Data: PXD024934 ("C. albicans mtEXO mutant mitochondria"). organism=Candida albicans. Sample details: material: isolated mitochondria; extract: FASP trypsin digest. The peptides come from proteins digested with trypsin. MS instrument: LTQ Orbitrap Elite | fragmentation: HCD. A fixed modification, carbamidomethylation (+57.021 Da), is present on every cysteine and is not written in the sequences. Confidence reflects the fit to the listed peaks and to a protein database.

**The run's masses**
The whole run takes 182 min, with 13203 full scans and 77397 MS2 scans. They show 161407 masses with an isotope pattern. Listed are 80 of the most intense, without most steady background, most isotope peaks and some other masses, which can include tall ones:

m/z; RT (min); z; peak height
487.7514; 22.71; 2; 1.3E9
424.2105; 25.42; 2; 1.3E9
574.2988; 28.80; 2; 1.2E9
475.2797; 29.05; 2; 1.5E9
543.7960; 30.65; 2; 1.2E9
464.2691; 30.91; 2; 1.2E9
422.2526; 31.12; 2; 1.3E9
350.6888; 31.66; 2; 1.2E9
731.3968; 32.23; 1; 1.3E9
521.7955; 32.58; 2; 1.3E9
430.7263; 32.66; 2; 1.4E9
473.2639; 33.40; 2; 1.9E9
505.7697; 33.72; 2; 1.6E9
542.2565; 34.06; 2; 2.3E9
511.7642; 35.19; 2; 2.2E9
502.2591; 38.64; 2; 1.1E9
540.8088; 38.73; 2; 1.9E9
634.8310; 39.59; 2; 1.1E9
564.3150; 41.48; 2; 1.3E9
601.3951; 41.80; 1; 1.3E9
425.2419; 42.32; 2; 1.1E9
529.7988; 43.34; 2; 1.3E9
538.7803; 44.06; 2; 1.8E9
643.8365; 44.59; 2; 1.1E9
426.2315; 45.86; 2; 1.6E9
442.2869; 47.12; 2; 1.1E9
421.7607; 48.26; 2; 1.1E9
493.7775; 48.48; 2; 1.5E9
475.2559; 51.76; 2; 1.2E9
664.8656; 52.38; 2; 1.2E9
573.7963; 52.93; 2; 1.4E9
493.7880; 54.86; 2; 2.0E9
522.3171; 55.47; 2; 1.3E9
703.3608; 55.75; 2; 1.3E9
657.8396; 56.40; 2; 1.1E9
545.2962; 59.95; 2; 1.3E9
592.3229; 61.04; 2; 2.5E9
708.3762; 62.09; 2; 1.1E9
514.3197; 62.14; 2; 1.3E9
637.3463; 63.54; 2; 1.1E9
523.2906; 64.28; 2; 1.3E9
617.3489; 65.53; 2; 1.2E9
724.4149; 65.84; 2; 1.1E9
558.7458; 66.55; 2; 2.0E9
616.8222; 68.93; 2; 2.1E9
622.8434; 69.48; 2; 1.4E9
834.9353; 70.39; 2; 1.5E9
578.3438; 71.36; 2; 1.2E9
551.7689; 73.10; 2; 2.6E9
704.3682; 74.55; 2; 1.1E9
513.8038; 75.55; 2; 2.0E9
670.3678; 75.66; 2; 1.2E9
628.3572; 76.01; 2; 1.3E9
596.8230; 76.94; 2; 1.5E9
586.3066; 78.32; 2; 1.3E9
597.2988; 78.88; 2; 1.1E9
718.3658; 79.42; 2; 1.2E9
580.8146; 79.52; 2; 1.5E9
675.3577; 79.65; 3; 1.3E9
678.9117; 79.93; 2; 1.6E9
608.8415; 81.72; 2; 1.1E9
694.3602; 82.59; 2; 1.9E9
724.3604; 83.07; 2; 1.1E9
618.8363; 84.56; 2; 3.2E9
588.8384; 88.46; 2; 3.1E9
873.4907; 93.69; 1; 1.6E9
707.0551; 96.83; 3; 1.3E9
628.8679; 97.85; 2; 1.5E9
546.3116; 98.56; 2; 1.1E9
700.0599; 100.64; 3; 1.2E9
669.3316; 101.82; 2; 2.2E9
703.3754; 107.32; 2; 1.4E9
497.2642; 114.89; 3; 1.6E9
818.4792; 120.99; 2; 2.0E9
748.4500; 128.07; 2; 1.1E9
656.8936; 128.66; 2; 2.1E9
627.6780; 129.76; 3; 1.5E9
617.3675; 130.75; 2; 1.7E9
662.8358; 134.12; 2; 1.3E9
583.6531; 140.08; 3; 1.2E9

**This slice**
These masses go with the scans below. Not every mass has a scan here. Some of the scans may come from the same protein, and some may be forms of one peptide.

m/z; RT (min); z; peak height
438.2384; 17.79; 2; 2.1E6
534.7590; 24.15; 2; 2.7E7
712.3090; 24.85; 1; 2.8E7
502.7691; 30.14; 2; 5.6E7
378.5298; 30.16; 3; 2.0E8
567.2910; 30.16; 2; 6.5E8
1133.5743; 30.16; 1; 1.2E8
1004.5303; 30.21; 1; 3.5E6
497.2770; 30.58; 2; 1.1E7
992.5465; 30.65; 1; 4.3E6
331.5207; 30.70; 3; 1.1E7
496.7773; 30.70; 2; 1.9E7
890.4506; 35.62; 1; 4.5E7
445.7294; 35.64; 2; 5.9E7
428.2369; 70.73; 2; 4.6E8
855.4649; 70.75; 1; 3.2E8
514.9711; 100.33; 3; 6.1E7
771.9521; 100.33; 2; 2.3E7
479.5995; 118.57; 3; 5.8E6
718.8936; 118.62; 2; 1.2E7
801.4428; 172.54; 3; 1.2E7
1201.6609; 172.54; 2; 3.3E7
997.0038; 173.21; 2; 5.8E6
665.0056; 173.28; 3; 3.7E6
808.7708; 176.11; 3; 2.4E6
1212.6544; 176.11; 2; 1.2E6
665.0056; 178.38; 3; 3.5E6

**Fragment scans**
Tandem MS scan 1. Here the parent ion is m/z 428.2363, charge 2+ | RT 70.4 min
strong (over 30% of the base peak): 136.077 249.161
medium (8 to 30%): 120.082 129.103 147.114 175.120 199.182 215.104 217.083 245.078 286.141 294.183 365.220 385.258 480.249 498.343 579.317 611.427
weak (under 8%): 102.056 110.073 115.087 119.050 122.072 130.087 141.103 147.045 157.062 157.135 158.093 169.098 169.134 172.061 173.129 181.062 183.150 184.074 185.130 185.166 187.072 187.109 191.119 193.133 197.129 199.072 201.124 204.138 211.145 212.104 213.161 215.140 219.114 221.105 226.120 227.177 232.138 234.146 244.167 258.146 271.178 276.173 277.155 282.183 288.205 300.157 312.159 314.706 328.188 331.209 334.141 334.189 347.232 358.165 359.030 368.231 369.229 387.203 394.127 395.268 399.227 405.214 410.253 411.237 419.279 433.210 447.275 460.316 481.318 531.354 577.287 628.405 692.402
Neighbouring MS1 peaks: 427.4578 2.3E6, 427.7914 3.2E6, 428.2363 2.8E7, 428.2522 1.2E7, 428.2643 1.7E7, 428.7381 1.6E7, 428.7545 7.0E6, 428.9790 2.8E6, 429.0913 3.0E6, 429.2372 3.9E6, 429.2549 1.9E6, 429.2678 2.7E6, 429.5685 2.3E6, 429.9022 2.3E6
Peak labels: y1 147.114, y2 294.183, y3 365.220, y4 480.249, y5 579.317, y6 692.402, b2 277.155, y1-18 129.103, y1-17 130.087, y2-18 276.173, a2 249.161, IV-28 internal 185.166, DA internal 187.072, VD-28 internal 187.109, AF-28 internal 191.119, IV internal 213.161, VD internal 215.104, AF internal 219.114, VDA internal 286.141, IVD internal 328.188, DAF internal 334.141, IVDA internal 399.227, VDAF internal 433.210, immonium F 120.082, immonium Y 136.077
ID: YIVDAFK
Match confidence: 99%

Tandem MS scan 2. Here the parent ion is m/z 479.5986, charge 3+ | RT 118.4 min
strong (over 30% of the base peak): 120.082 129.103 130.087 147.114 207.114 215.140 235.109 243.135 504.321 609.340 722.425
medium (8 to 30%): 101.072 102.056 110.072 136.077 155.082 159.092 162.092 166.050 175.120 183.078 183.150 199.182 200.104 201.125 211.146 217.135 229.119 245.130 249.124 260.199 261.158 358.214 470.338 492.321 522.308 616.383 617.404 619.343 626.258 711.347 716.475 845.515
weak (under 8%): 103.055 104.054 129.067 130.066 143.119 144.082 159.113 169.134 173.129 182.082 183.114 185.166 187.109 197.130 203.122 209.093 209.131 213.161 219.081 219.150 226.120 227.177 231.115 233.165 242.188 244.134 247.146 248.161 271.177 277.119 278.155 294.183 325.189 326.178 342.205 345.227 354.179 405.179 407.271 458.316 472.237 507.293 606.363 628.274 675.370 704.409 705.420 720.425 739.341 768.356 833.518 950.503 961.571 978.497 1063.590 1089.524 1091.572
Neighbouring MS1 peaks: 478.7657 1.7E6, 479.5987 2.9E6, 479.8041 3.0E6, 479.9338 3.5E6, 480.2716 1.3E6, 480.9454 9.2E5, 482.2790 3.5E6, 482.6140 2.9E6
Peak labels: y1 147.114, y2 260.199, y4 470.338, y6 720.425, y7 833.518, y8 961.571, y10^2 619.343, b2 200.104, y1-18 129.103, y1-17 130.087, y2-18 242.188, b2-17 183.078, QFE internal 405.179, immonium Q 101.072, immonium E 102.056, immonium F 120.082
ID: AQFEQLVEPLIK with a sodium ion in place of a proton (+21.982 Da); the site is not settled
Match confidence: 90%

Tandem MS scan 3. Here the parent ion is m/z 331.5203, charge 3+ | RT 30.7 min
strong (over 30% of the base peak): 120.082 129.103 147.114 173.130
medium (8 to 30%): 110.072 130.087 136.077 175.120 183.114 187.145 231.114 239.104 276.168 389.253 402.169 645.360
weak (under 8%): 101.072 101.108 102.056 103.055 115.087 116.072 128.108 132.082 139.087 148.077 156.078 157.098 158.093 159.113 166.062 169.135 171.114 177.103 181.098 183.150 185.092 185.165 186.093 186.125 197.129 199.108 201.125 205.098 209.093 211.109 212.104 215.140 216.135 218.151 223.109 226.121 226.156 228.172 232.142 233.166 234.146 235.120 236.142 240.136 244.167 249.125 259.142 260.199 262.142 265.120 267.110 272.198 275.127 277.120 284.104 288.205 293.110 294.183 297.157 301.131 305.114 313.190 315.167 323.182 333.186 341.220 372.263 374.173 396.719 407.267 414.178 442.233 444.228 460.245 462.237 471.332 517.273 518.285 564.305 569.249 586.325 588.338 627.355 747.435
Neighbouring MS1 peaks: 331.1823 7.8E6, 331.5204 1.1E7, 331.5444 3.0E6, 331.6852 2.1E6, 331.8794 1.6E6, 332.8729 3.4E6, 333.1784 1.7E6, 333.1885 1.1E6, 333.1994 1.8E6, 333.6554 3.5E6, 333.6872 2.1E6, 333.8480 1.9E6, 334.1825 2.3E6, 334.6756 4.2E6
Peak labels: y1 147.114, y2 234.146, y4 460.245, y5 588.338, y6 645.360, y6^2 323.182, y7^2 396.719, b2 201.125, y1-18 129.103, y1-17 130.087, y2-18 216.135, y3-18 313.190, y3-18^2 157.098, y4-18 442.233, y6-18 627.355, b2-18 183.114, a2 173.130, FG-28 internal 177.103, PS internal 185.092, GK internal 186.125, FG internal 205.098, GKE-18 internal 297.157, GKE internal 315.167, FGKE internal 462.237, immonium K 101.108, immonium E 102.056, immonium F 120.082
ID: SIFGKEPSK
Match confidence: 99%

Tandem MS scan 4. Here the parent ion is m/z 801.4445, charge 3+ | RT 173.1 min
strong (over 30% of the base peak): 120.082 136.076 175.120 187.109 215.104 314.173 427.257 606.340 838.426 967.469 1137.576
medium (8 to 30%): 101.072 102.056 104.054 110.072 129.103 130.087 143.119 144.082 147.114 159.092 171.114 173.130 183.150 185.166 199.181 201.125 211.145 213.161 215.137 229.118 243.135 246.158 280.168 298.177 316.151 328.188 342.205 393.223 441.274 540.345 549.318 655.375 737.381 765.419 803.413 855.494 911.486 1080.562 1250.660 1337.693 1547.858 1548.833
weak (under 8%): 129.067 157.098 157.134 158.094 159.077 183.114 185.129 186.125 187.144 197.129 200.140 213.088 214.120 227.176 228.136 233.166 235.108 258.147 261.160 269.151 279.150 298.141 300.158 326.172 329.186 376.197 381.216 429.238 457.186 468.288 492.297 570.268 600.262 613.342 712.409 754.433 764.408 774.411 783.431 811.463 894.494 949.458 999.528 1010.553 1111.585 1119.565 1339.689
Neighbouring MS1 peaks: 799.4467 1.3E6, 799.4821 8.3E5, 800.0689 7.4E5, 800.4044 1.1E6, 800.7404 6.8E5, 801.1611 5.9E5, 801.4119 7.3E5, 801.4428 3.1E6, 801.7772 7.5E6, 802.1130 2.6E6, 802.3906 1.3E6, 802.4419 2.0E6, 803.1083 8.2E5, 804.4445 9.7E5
Peak labels: y1 175.120, y2 246.158, y3 393.223, y4 492.297, y5 549.318, y6 606.340, y7 737.381, y8 838.426, y9 967.469, y10 1080.562, y11 1137.576, y12 1250.660, y13 1337.693, y15 1547.858, y15^2 774.411, b2 215.104, b3 314.173, b4 427.257, b5 540.345, b6 655.375, b7 754.433, b8 855.494, y1-17 158.094, y3-17 376.197, y9-18 949.458, y11-18 1119.565, y15-18^2 765.419, a2 187.109, GV-28 internal 129.103, LG-28 internal 143.119, GV internal 157.098, LG internal 171.114, VT-28 internal 173.130, VT-18 internal 183.114, PL-28 internal 183.150, VL-28 internal 185.166, LL-28 internal 199.181, VT internal 201.125, PL internal 211.145, VL internal 213.161, GGV internal 214.120, LL internal 227.176, LD internal 229.118, IE internal 243.135, SLG internal 258.147, VTP-18 internal 280.168, DVT-18 internal 298.141, VTP internal 298.177, GIE internal 300.158, DVT internal 316.151, LDV internal 328.188, LLD internal 342.205, LDVT internal 429.238, VLLD internal 441.274, PLSLG internal 468.288, immonium E 102.056, immonium M 104.054, immonium F 120.082
ID: DVVLLDVTPLSLGIETMGGVFAR
Match confidence: 99%

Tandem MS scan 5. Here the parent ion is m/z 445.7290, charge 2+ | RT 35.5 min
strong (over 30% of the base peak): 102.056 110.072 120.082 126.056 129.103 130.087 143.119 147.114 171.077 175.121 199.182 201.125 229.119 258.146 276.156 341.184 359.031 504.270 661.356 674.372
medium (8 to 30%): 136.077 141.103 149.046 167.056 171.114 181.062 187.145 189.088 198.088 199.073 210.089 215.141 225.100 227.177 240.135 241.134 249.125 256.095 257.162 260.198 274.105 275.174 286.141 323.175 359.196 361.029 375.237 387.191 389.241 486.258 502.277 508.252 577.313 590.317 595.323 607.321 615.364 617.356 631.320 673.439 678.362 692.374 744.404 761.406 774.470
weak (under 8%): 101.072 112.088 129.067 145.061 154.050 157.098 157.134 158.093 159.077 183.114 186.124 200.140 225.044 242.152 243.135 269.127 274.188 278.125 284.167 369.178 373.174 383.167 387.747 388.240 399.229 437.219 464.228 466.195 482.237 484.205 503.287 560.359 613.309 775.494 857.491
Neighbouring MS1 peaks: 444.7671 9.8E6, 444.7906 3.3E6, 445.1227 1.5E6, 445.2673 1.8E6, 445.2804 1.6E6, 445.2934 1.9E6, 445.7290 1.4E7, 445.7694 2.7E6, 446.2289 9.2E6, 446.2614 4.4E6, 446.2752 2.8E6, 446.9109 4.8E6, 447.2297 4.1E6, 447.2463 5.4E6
Peak labels: y1 147.114, y2 276.156, y3 389.241, y4 504.270, y5 617.356, y6 674.372, y7 761.406, b3 274.105, b4 387.191, y1-18 129.103, y1-17 130.087, y2-18 258.146, y4-18 486.258, b2-18 199.073, b3-18 256.095, b4-18 369.178, b5-18 484.205, a1 102.056, a2 189.088, a4 359.196, precursor-17^2 437.219, GID internal 286.141, SGID internal 373.174, GIDL internal 399.229
ID: ESGIDLEK
Match confidence: 99%

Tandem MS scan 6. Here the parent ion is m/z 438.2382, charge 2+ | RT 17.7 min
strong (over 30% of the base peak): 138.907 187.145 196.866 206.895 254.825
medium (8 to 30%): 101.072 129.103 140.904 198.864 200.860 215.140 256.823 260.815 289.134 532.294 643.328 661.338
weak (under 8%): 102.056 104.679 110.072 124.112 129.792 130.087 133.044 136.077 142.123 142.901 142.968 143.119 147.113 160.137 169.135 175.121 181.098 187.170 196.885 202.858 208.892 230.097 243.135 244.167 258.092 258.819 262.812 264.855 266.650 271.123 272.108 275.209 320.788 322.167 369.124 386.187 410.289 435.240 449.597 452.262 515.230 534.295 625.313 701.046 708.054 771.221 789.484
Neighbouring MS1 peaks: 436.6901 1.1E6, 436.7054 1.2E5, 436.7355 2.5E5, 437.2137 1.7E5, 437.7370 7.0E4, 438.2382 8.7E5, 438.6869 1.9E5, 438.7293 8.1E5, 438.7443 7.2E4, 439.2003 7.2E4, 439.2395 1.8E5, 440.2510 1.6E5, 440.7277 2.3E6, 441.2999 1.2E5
Peak labels: y1 147.113, y2 275.209, y3 435.240, y4 532.294, y4^2 266.650, y5 661.338, b2 215.140, y1-18 129.103, y1-17 130.087, y5-18 643.328, y5-18^2 322.167, a2 187.145, PCK internal 386.187, EPCK internal 515.230, immonium E 102.056, immonium C(cam) 133.044
ID: TIEPCKK
Match confidence: 99%

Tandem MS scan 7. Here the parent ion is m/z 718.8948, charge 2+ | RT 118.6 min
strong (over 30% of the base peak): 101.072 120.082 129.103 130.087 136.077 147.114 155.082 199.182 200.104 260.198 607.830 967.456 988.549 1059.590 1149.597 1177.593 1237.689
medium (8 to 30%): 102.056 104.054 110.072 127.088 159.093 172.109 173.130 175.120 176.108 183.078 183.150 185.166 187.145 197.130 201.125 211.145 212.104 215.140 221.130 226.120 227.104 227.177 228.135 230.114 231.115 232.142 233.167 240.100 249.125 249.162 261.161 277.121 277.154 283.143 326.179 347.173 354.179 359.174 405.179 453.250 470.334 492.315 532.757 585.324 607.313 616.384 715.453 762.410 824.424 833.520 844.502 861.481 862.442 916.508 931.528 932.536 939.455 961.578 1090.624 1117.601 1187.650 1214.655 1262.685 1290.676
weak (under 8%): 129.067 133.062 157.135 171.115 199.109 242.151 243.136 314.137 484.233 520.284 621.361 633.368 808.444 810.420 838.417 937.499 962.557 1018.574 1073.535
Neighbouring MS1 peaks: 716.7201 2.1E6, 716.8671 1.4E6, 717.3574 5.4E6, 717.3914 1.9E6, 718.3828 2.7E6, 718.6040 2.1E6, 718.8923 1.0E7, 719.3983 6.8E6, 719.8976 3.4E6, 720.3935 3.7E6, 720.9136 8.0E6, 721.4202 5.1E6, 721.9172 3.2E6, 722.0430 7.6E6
Same neutral mass as scan 2, at another charge and at about the same time. Recurring here: scan 2's b2, y1, y2, y4, y7 and y8.
Peak labels: y1 147.114, y2 260.198, y4 470.334, y5 621.361, y7 833.520, y8 961.578, y9 1090.624, y10 1237.689, b2 200.104, b3 347.173, b8 967.456, b10 1177.593, b11 1290.676, y1-18 129.103, y1-17 130.087, b2-17 183.078, a2 172.109, a8 939.455, a10 1149.597, a11 1262.685, QFE internal 405.179, immonium Q 101.072, immonium E 102.056, immonium F 120.082
ID: AQFEQLVEPLIK + a sodium ion in place of a proton (+21.982 Da) (site open)
Match confidence: 90%

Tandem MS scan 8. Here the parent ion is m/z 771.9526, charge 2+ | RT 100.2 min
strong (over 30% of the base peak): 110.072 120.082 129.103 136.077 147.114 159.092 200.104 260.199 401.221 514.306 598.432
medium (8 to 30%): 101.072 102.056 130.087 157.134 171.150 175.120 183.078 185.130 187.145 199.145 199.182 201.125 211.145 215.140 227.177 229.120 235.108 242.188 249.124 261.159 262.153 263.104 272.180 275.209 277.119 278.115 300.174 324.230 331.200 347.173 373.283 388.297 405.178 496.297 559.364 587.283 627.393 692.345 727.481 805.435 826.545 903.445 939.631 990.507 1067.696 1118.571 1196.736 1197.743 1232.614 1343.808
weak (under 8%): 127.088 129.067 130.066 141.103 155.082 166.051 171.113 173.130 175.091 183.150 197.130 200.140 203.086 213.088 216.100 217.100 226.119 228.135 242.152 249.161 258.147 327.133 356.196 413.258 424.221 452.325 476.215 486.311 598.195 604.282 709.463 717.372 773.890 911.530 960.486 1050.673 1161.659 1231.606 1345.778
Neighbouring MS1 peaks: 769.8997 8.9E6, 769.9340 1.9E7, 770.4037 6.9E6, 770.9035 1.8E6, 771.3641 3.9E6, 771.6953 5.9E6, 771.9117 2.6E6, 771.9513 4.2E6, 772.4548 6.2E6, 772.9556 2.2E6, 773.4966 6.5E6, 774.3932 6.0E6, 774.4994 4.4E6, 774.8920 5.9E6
Compared with scan 7, the neutral mass is about 106.12 Da heavier. The peaks in common include scan 7's b2, b3 and y1. Moved by the same mass: scan 7's y5 to 727.481 (y6 here), y7 to 939.631 (y8 here), y8 to 1067.696 (y9 here), y9 to 1196.736 (y10 here), y10 to 1343.808 (y11 here).
Peak labels: y1 147.114, y2 275.209, y3 388.297, y5 598.432, y6 727.481, y7 826.545, y8 939.631, y9 1067.696, y10 1196.736, y11 1343.808, b2 200.104, b3 347.173, b4 476.215, b5 604.282, b6 717.372, y1-18 129.103, y1-17 130.087, y6-18 709.463, y9-17 1050.673, b2-17 183.078, PLI internal 324.230, QFE internal 405.178, PLIK internal 452.325, immonium Q 101.072, immonium E 102.056, immonium F 120.082, y10 iso1 1197.743
ID: AQFEQLVEPLIKK
Match confidence: 99%

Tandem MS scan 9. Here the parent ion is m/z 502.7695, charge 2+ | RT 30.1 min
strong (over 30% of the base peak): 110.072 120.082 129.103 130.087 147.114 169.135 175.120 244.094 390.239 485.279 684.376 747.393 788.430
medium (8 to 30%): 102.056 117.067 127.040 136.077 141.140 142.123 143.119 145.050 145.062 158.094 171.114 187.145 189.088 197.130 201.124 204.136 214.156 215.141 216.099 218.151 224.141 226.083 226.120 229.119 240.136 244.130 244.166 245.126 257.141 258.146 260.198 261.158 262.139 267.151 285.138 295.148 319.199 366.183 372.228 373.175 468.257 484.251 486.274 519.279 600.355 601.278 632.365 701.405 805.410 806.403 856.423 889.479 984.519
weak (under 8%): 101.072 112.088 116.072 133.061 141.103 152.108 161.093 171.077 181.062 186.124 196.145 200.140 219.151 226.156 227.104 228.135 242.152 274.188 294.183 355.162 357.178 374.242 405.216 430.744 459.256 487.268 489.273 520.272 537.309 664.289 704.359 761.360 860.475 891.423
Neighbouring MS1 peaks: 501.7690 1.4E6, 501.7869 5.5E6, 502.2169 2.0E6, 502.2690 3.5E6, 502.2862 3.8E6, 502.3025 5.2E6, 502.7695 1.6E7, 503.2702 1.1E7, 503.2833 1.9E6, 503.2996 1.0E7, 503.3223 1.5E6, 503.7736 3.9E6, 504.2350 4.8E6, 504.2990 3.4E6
Peak labels: y1 147.114, y2 262.139, y3 390.239, y4 519.279, y5 632.365, y6 747.393, y7 860.475, y7^2 430.744, y8^2 459.256, b2 145.062, b3 258.146, b4 373.175, y1-18 129.103, y1-17 130.087, y2-18 244.130, y3-18 372.228, b3-18 240.136, b4-18 355.162, a2 117.067, immonium E 102.056
ID: SGIDLEKDK
Match confidence: 99%

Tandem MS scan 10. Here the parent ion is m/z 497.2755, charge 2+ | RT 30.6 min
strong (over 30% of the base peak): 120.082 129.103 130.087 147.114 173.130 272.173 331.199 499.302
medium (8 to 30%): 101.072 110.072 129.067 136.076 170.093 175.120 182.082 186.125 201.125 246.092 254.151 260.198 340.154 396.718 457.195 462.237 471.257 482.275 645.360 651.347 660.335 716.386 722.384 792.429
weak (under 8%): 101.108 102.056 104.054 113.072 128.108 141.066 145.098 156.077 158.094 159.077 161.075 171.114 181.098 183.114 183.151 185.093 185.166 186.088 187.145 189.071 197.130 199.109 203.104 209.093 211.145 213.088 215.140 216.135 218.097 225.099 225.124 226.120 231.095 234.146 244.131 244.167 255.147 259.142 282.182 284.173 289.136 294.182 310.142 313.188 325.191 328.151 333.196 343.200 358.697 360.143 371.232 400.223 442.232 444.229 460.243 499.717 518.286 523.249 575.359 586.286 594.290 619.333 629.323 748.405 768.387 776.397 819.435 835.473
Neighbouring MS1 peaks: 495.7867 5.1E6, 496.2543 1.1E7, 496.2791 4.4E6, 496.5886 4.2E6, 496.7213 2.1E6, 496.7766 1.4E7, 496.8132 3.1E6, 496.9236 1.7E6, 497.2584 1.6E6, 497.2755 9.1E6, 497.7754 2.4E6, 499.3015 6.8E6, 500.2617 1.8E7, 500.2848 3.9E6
Peak labels: y1 147.114, y2 234.146, y3 331.199, y4 460.243, y6 645.360, y7 792.429, y7^2 396.718, b2 201.125, y1-18 129.103, y1-17 130.087, y2-18 216.135, y3-18 313.188, y4-18 442.232, b2-18 183.114, a2 173.130, FGK internal 333.196, FGKE internal 462.237, immonium K 101.108, immonium E 102.056, immonium F 120.082
ID: SIFGKEPSK picked at isotope +1
Match confidence: 99%

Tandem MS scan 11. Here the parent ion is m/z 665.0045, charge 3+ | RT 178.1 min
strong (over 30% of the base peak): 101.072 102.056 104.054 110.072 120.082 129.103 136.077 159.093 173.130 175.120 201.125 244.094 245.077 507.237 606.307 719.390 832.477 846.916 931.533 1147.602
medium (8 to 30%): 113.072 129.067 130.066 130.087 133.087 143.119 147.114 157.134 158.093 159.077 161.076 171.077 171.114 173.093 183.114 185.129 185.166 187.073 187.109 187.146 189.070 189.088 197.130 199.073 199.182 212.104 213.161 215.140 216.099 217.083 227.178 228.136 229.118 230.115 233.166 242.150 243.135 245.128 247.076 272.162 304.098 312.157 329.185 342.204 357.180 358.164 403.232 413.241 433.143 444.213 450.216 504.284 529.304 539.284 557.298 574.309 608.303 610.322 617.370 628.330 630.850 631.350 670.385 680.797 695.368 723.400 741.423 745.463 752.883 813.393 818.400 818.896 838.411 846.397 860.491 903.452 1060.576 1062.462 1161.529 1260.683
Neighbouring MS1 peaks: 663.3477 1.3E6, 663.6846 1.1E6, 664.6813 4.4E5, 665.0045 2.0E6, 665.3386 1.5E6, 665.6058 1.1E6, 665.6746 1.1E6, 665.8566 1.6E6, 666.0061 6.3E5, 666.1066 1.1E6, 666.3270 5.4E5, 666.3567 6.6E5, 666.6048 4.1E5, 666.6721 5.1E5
Peak labels: y1 175.120, y4 450.216, y5 507.237, y6 606.307, y7 719.390, y8 832.477, y11^2 574.309, b2 187.073, b3 244.094, b4 357.180, b5 444.213, b9 846.397, b11 1062.462, b12 1161.529, y1-17 158.093, y2-17 245.128, a2 159.077, a3 216.099, AGL internal 242.150, EVI internal 342.204, immonium E 102.056, immonium M 104.054
ID: DAGLSTSDVSEVILVGGMSR
Match confidence: 99%
Probable co-eluting peptide: SLQDIIAILGMDELSEADKLTVER [z=4] - b2 201.125, b3 329.185, y3 403.232, y4 504.284, b5 557.298, y5 617.370, b6 670.385, b7 741.423, y6 745.463, y7 860.491, y8 931.533, y9 1060.576, y10 1147.602, y11 1260.683

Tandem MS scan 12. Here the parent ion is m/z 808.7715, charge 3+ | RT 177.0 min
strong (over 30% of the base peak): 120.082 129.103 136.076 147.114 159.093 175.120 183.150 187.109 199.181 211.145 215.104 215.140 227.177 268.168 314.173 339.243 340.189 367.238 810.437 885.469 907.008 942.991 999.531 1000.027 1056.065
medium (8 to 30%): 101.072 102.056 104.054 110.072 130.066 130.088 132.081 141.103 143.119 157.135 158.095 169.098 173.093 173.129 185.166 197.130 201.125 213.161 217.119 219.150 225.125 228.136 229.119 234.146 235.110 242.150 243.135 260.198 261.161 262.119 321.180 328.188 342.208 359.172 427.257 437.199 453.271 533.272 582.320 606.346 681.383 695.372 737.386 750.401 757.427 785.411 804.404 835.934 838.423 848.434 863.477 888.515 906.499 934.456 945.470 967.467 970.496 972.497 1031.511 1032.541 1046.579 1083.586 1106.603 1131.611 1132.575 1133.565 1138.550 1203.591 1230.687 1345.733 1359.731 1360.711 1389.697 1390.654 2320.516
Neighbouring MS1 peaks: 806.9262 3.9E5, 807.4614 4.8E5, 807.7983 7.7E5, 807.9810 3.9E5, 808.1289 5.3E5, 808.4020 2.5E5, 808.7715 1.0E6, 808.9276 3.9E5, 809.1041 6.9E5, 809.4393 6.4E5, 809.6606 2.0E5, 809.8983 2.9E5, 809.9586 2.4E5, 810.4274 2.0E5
Relative to scan 4, the neutral mass is about 21.98 Da heavier. The peaks in common include that scan's b2, b3, b4, y1, y6, y7 and y8. Shifted by that mass, divided by the ion's charge: that scan's y15^2 to 785.411.
Peak labels: y1 175.120, y6 606.346, y7 737.386, y8 838.423, y15^2 785.411, y16^2 835.934, y17^2 885.469, y18^2 942.991, y19^2 999.531, y20^2 1056.065, b2 215.104, b3 314.173, b4 427.257, y1-17 158.095, a2 187.109, LDV internal 328.188, immonium M 104.054, immonium F 120.082, y19^2 iso1 1000.027
ID: DVVLLDVTPLSLGIETMGGVFAR with a sodium ion in place of a proton (+21.982 Da); the site is not settled
Match confidence: 90%

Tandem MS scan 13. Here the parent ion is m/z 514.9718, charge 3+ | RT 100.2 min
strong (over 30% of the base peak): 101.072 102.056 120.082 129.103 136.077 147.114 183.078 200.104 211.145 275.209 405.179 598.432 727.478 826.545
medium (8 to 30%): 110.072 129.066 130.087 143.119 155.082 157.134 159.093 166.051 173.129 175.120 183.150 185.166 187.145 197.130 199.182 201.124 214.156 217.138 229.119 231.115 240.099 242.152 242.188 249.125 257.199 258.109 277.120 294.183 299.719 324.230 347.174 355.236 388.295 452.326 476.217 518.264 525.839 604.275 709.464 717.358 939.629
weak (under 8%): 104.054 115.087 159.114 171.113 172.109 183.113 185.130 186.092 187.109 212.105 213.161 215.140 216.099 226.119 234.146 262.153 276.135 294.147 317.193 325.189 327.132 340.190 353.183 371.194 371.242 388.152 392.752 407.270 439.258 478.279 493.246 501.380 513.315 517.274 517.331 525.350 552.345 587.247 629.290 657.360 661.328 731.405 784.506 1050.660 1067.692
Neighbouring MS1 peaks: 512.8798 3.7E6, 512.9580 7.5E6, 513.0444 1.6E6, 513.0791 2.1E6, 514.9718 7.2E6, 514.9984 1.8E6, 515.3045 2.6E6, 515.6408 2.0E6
Same neutral mass as scan 8, at another charge and at about the same time. The peaks in common include scan 8's y1, y2, y3, y5, y6, y7, y8 and y9.
Peak labels: y1 147.114, y2 275.209, y3 388.295, y4 501.380, y5 598.432, y5^2 299.719, y6 727.478, y7 826.545, y8 939.629, y9 1067.692, b2 200.104, b3 347.174, b4 476.217, b5 604.275, b6 717.358, y1-18 129.103, y1-17 130.087, y2-18 257.199, y6-18 709.464, y6-18^2 355.236, y9-17 1050.660, y9-17^2 525.839, b2-17 183.078, b5-17 587.247, a2 172.109, PLI internal 324.230, EPL internal 340.190, EQL-18 internal 353.183, EQL internal 371.194, QFE internal 405.179, LVEP internal 439.258, PLIK internal 452.326, FEQL internal 518.264, immonium Q 101.072, immonium E 102.056, immonium F 120.082
ID: AQFEQLVEPLIKK
Match confidence: 99%

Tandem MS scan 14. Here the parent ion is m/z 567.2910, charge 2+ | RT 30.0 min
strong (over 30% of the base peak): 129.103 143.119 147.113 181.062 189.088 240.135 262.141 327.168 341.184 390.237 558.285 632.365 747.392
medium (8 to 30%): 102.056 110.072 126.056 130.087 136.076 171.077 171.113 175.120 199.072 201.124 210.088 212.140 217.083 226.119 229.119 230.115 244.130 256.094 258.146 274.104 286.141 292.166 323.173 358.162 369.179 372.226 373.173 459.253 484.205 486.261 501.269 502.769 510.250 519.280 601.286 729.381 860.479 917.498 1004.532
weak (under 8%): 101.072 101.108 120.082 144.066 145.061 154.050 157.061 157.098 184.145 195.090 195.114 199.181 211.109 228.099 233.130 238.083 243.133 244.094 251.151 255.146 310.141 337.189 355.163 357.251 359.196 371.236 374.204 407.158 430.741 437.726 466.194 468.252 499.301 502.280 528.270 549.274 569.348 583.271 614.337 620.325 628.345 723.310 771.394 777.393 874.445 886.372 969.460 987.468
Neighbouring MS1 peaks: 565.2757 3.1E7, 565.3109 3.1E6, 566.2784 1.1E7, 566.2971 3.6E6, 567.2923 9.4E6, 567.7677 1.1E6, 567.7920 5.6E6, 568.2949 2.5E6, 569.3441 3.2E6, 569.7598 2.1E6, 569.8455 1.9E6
Relative to scan 9, the neutral mass is about 129.04 Da heavier. The two peak together, so the shorter may have broken off the longer in the ion source. Recurring here: that scan's y2, y3, y4, y5, y6, y7, y7^2 and y8^2. Moved by the same mass: that scan's b2 to 274.104 (b3 here).
Peak labels: y1 147.113, y2 262.141, y3 390.237, y4 519.280, y5 632.365, y6 747.392, y6^2 374.204, y7 860.479, y7^2 430.741, y8 917.498, y8^2 459.253, y9 1004.532, y9^2 502.769, b2 217.083, b3 274.104, b9 987.468, y1-18 129.103, y1-17 130.087, y2-18 244.130, y3-18 372.226, y4-18 501.269, y6-18 729.381, b2-18 199.072, b3-18 256.094, b4-18 369.179, b5-18 484.205, b9-18 969.460, a1 102.056, a2 189.088, precursor-18^2 558.285, GI-28 internal 143.119, SG internal 145.061, GI internal 171.113, ID-28 internal 201.124, ID internal 229.119, EK-18 internal 240.135, LE internal 243.133, EK internal 258.146, GID internal 286.141, EKD-18 internal 355.163, DLE internal 358.162, EKD internal 373.173, DLEK internal 486.261, immonium K 101.108
ID: ESGIDLEKDK
Match confidence: 99%

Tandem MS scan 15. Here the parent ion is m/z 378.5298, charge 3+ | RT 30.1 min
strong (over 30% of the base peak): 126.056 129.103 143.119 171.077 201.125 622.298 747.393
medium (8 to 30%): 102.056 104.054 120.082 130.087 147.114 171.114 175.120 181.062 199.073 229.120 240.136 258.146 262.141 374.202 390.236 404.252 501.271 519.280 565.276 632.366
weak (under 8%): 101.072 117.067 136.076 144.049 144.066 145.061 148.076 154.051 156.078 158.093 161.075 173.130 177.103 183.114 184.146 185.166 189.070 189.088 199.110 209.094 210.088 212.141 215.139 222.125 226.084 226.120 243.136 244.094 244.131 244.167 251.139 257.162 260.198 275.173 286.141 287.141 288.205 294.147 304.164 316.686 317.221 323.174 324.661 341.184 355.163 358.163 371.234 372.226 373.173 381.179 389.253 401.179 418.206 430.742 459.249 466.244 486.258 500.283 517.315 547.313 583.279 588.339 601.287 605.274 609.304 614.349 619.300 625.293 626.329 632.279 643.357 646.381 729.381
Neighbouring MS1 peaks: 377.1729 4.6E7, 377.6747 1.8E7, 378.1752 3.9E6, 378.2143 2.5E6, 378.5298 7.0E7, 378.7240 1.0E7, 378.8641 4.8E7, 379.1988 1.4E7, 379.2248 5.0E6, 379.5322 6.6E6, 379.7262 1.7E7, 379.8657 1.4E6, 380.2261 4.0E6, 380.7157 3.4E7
The same neutral mass as scan 14, in a different charge state and at about the same time. The peaks in common include that scan's y2, y3, y4, y5, y6, y6^2, y7^2 and y8^2.
Peak labels: y1 147.114, y2 262.141, y3 390.236, y4 519.280, y5 632.366, y5^2 316.686, y6 747.393, y6^2 374.202, y7^2 430.742, y8^2 459.249, y1-18 129.103, y1-17 130.087, y2-18 244.131, y3-18 372.226, y4-18 501.271, y4-18^2 251.139, y5-18 614.349, y6-18 729.381, b2-18 199.073, a1 102.056, a2 189.088, SGI-18 internal 240.136, SGI internal 258.146, GID internal 286.141, EKD-18 internal 355.163, DLE internal 358.163, LEK internal 371.234, EKD internal 373.173, DLEK internal 486.258
ID: ESGIDLEKDK
Match confidence: 99%

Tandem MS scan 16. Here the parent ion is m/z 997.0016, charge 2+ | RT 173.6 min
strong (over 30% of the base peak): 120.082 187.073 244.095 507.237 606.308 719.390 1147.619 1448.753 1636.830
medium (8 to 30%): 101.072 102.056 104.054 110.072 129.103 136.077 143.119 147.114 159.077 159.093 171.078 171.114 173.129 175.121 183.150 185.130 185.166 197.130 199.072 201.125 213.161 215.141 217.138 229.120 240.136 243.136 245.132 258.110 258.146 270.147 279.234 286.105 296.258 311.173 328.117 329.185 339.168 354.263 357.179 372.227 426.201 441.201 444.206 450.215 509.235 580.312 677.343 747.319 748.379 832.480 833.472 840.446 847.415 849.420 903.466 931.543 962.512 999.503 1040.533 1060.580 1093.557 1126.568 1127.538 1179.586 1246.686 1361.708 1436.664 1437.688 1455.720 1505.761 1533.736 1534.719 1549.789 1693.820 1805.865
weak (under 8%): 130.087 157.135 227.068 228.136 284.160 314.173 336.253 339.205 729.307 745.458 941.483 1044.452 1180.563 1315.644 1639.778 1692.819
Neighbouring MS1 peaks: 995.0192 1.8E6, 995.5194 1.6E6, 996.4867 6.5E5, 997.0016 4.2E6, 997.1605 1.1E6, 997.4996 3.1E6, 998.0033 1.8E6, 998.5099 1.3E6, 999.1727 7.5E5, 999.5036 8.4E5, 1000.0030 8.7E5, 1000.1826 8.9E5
The same neutral mass as scan 11, at another charge, but 5 min earlier. Recurring here: that scan's b4, b5, y1, y4, y5, y6, y7 and y8.
Peak labels: y1 175.121, y4 450.215, y5 507.237, y6 606.308, y7 719.390, y8 832.480, y9 931.543, y10 1060.580, y11 1147.619, y12 1246.686, y13 1361.708, y14 1448.753, y15 1549.789, y16 1636.830, b2 187.073, b3 244.095, b4 357.179, b5 444.206, b8 747.319, b4-18 339.168, b5-18 426.201, b8-18 729.307, b11-18 1044.452, a2 159.077, a4 329.185, GL-28 internal 143.119, GL internal 171.114, LS-28 internal 173.129, VI-28 internal 185.166, LS internal 201.125, VI internal 213.161, EV internal 229.120, GLS-18 internal 240.136, GLS internal 258.146, immonium E 102.056, immonium M 104.054
ID: DAGLSTSDVSEVILVGGMSR
Match confidence: 99%

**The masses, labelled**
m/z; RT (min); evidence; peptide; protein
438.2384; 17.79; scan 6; TIEPCKK; SSC1
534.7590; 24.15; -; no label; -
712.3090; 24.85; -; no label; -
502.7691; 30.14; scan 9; SGIDLEKDK; SSC1
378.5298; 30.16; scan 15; ESGIDLEKDK; SSC1
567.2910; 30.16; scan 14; ESGIDLEKDK; SSC1
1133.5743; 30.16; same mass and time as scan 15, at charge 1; ESGIDLEKDK; SSC1
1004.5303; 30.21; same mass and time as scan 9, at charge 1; SGIDLEKDK; SSC1
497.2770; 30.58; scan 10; SIFGKEPSK picked at isotope +1; SSC1
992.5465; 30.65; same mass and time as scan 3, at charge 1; SIFGKEPSK; SSC1
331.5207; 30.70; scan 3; SIFGKEPSK; SSC1
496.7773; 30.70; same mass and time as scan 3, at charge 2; SIFGKEPSK; SSC1
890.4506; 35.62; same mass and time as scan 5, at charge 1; ESGIDLEK; SSC1
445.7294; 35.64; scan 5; ESGIDLEK; SSC1
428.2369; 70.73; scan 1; YIVDAFK; SSC1
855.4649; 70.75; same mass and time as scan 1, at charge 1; YIVDAFK; SSC1
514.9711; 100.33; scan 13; AQFEQLVEPLIKK; SSC1
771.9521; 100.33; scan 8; AQFEQLVEPLIKK; SSC1
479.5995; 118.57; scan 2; AQFEQLVEPLIK and a sodium ion in place of a proton (+21.982 Da), position not fixed by the fragments; SSC1
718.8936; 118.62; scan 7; AQFEQLVEPLIK and a sodium ion in place of a proton (+21.982 Da), position not fixed by the fragments; SSC1
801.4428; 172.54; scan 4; DVVLLDVTPLSLGIETMGGVFAR; SSC1
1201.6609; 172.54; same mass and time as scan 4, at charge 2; DVVLLDVTPLSLGIETMGGVFAR; SSC1
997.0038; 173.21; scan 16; DAGLSTSDVSEVILVGGMSR; SSC1
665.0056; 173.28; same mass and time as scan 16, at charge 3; DAGLSTSDVSEVILVGGMSR; SSC1
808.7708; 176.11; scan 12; DVVLLDVTPLSLGIETMGGVFAR with a sodium ion in place of a proton (+21.982 Da) (unlocalised); SSC1
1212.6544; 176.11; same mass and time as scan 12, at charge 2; DVVLLDVTPLSLGIETMGGVFAR and a sodium ion in place of a proton (+21.982 Da), position not fixed by the fragments; SSC1
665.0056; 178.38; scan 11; DAGLSTSDVSEVILVGGMSR; SSC1

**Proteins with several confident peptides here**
- Scans 1, 2, 3, 4, 5, 6, 7, 8, 9, 10, 11, 12, 13, 14, 15 and 16: 10 peptides of Heat shock protein SSC1, mitochondrial (SSC1, P83784). These scans cover residues 263-269, 271-280, 327-346, 350-369, 379-387 and 412-434 of its 648 residues.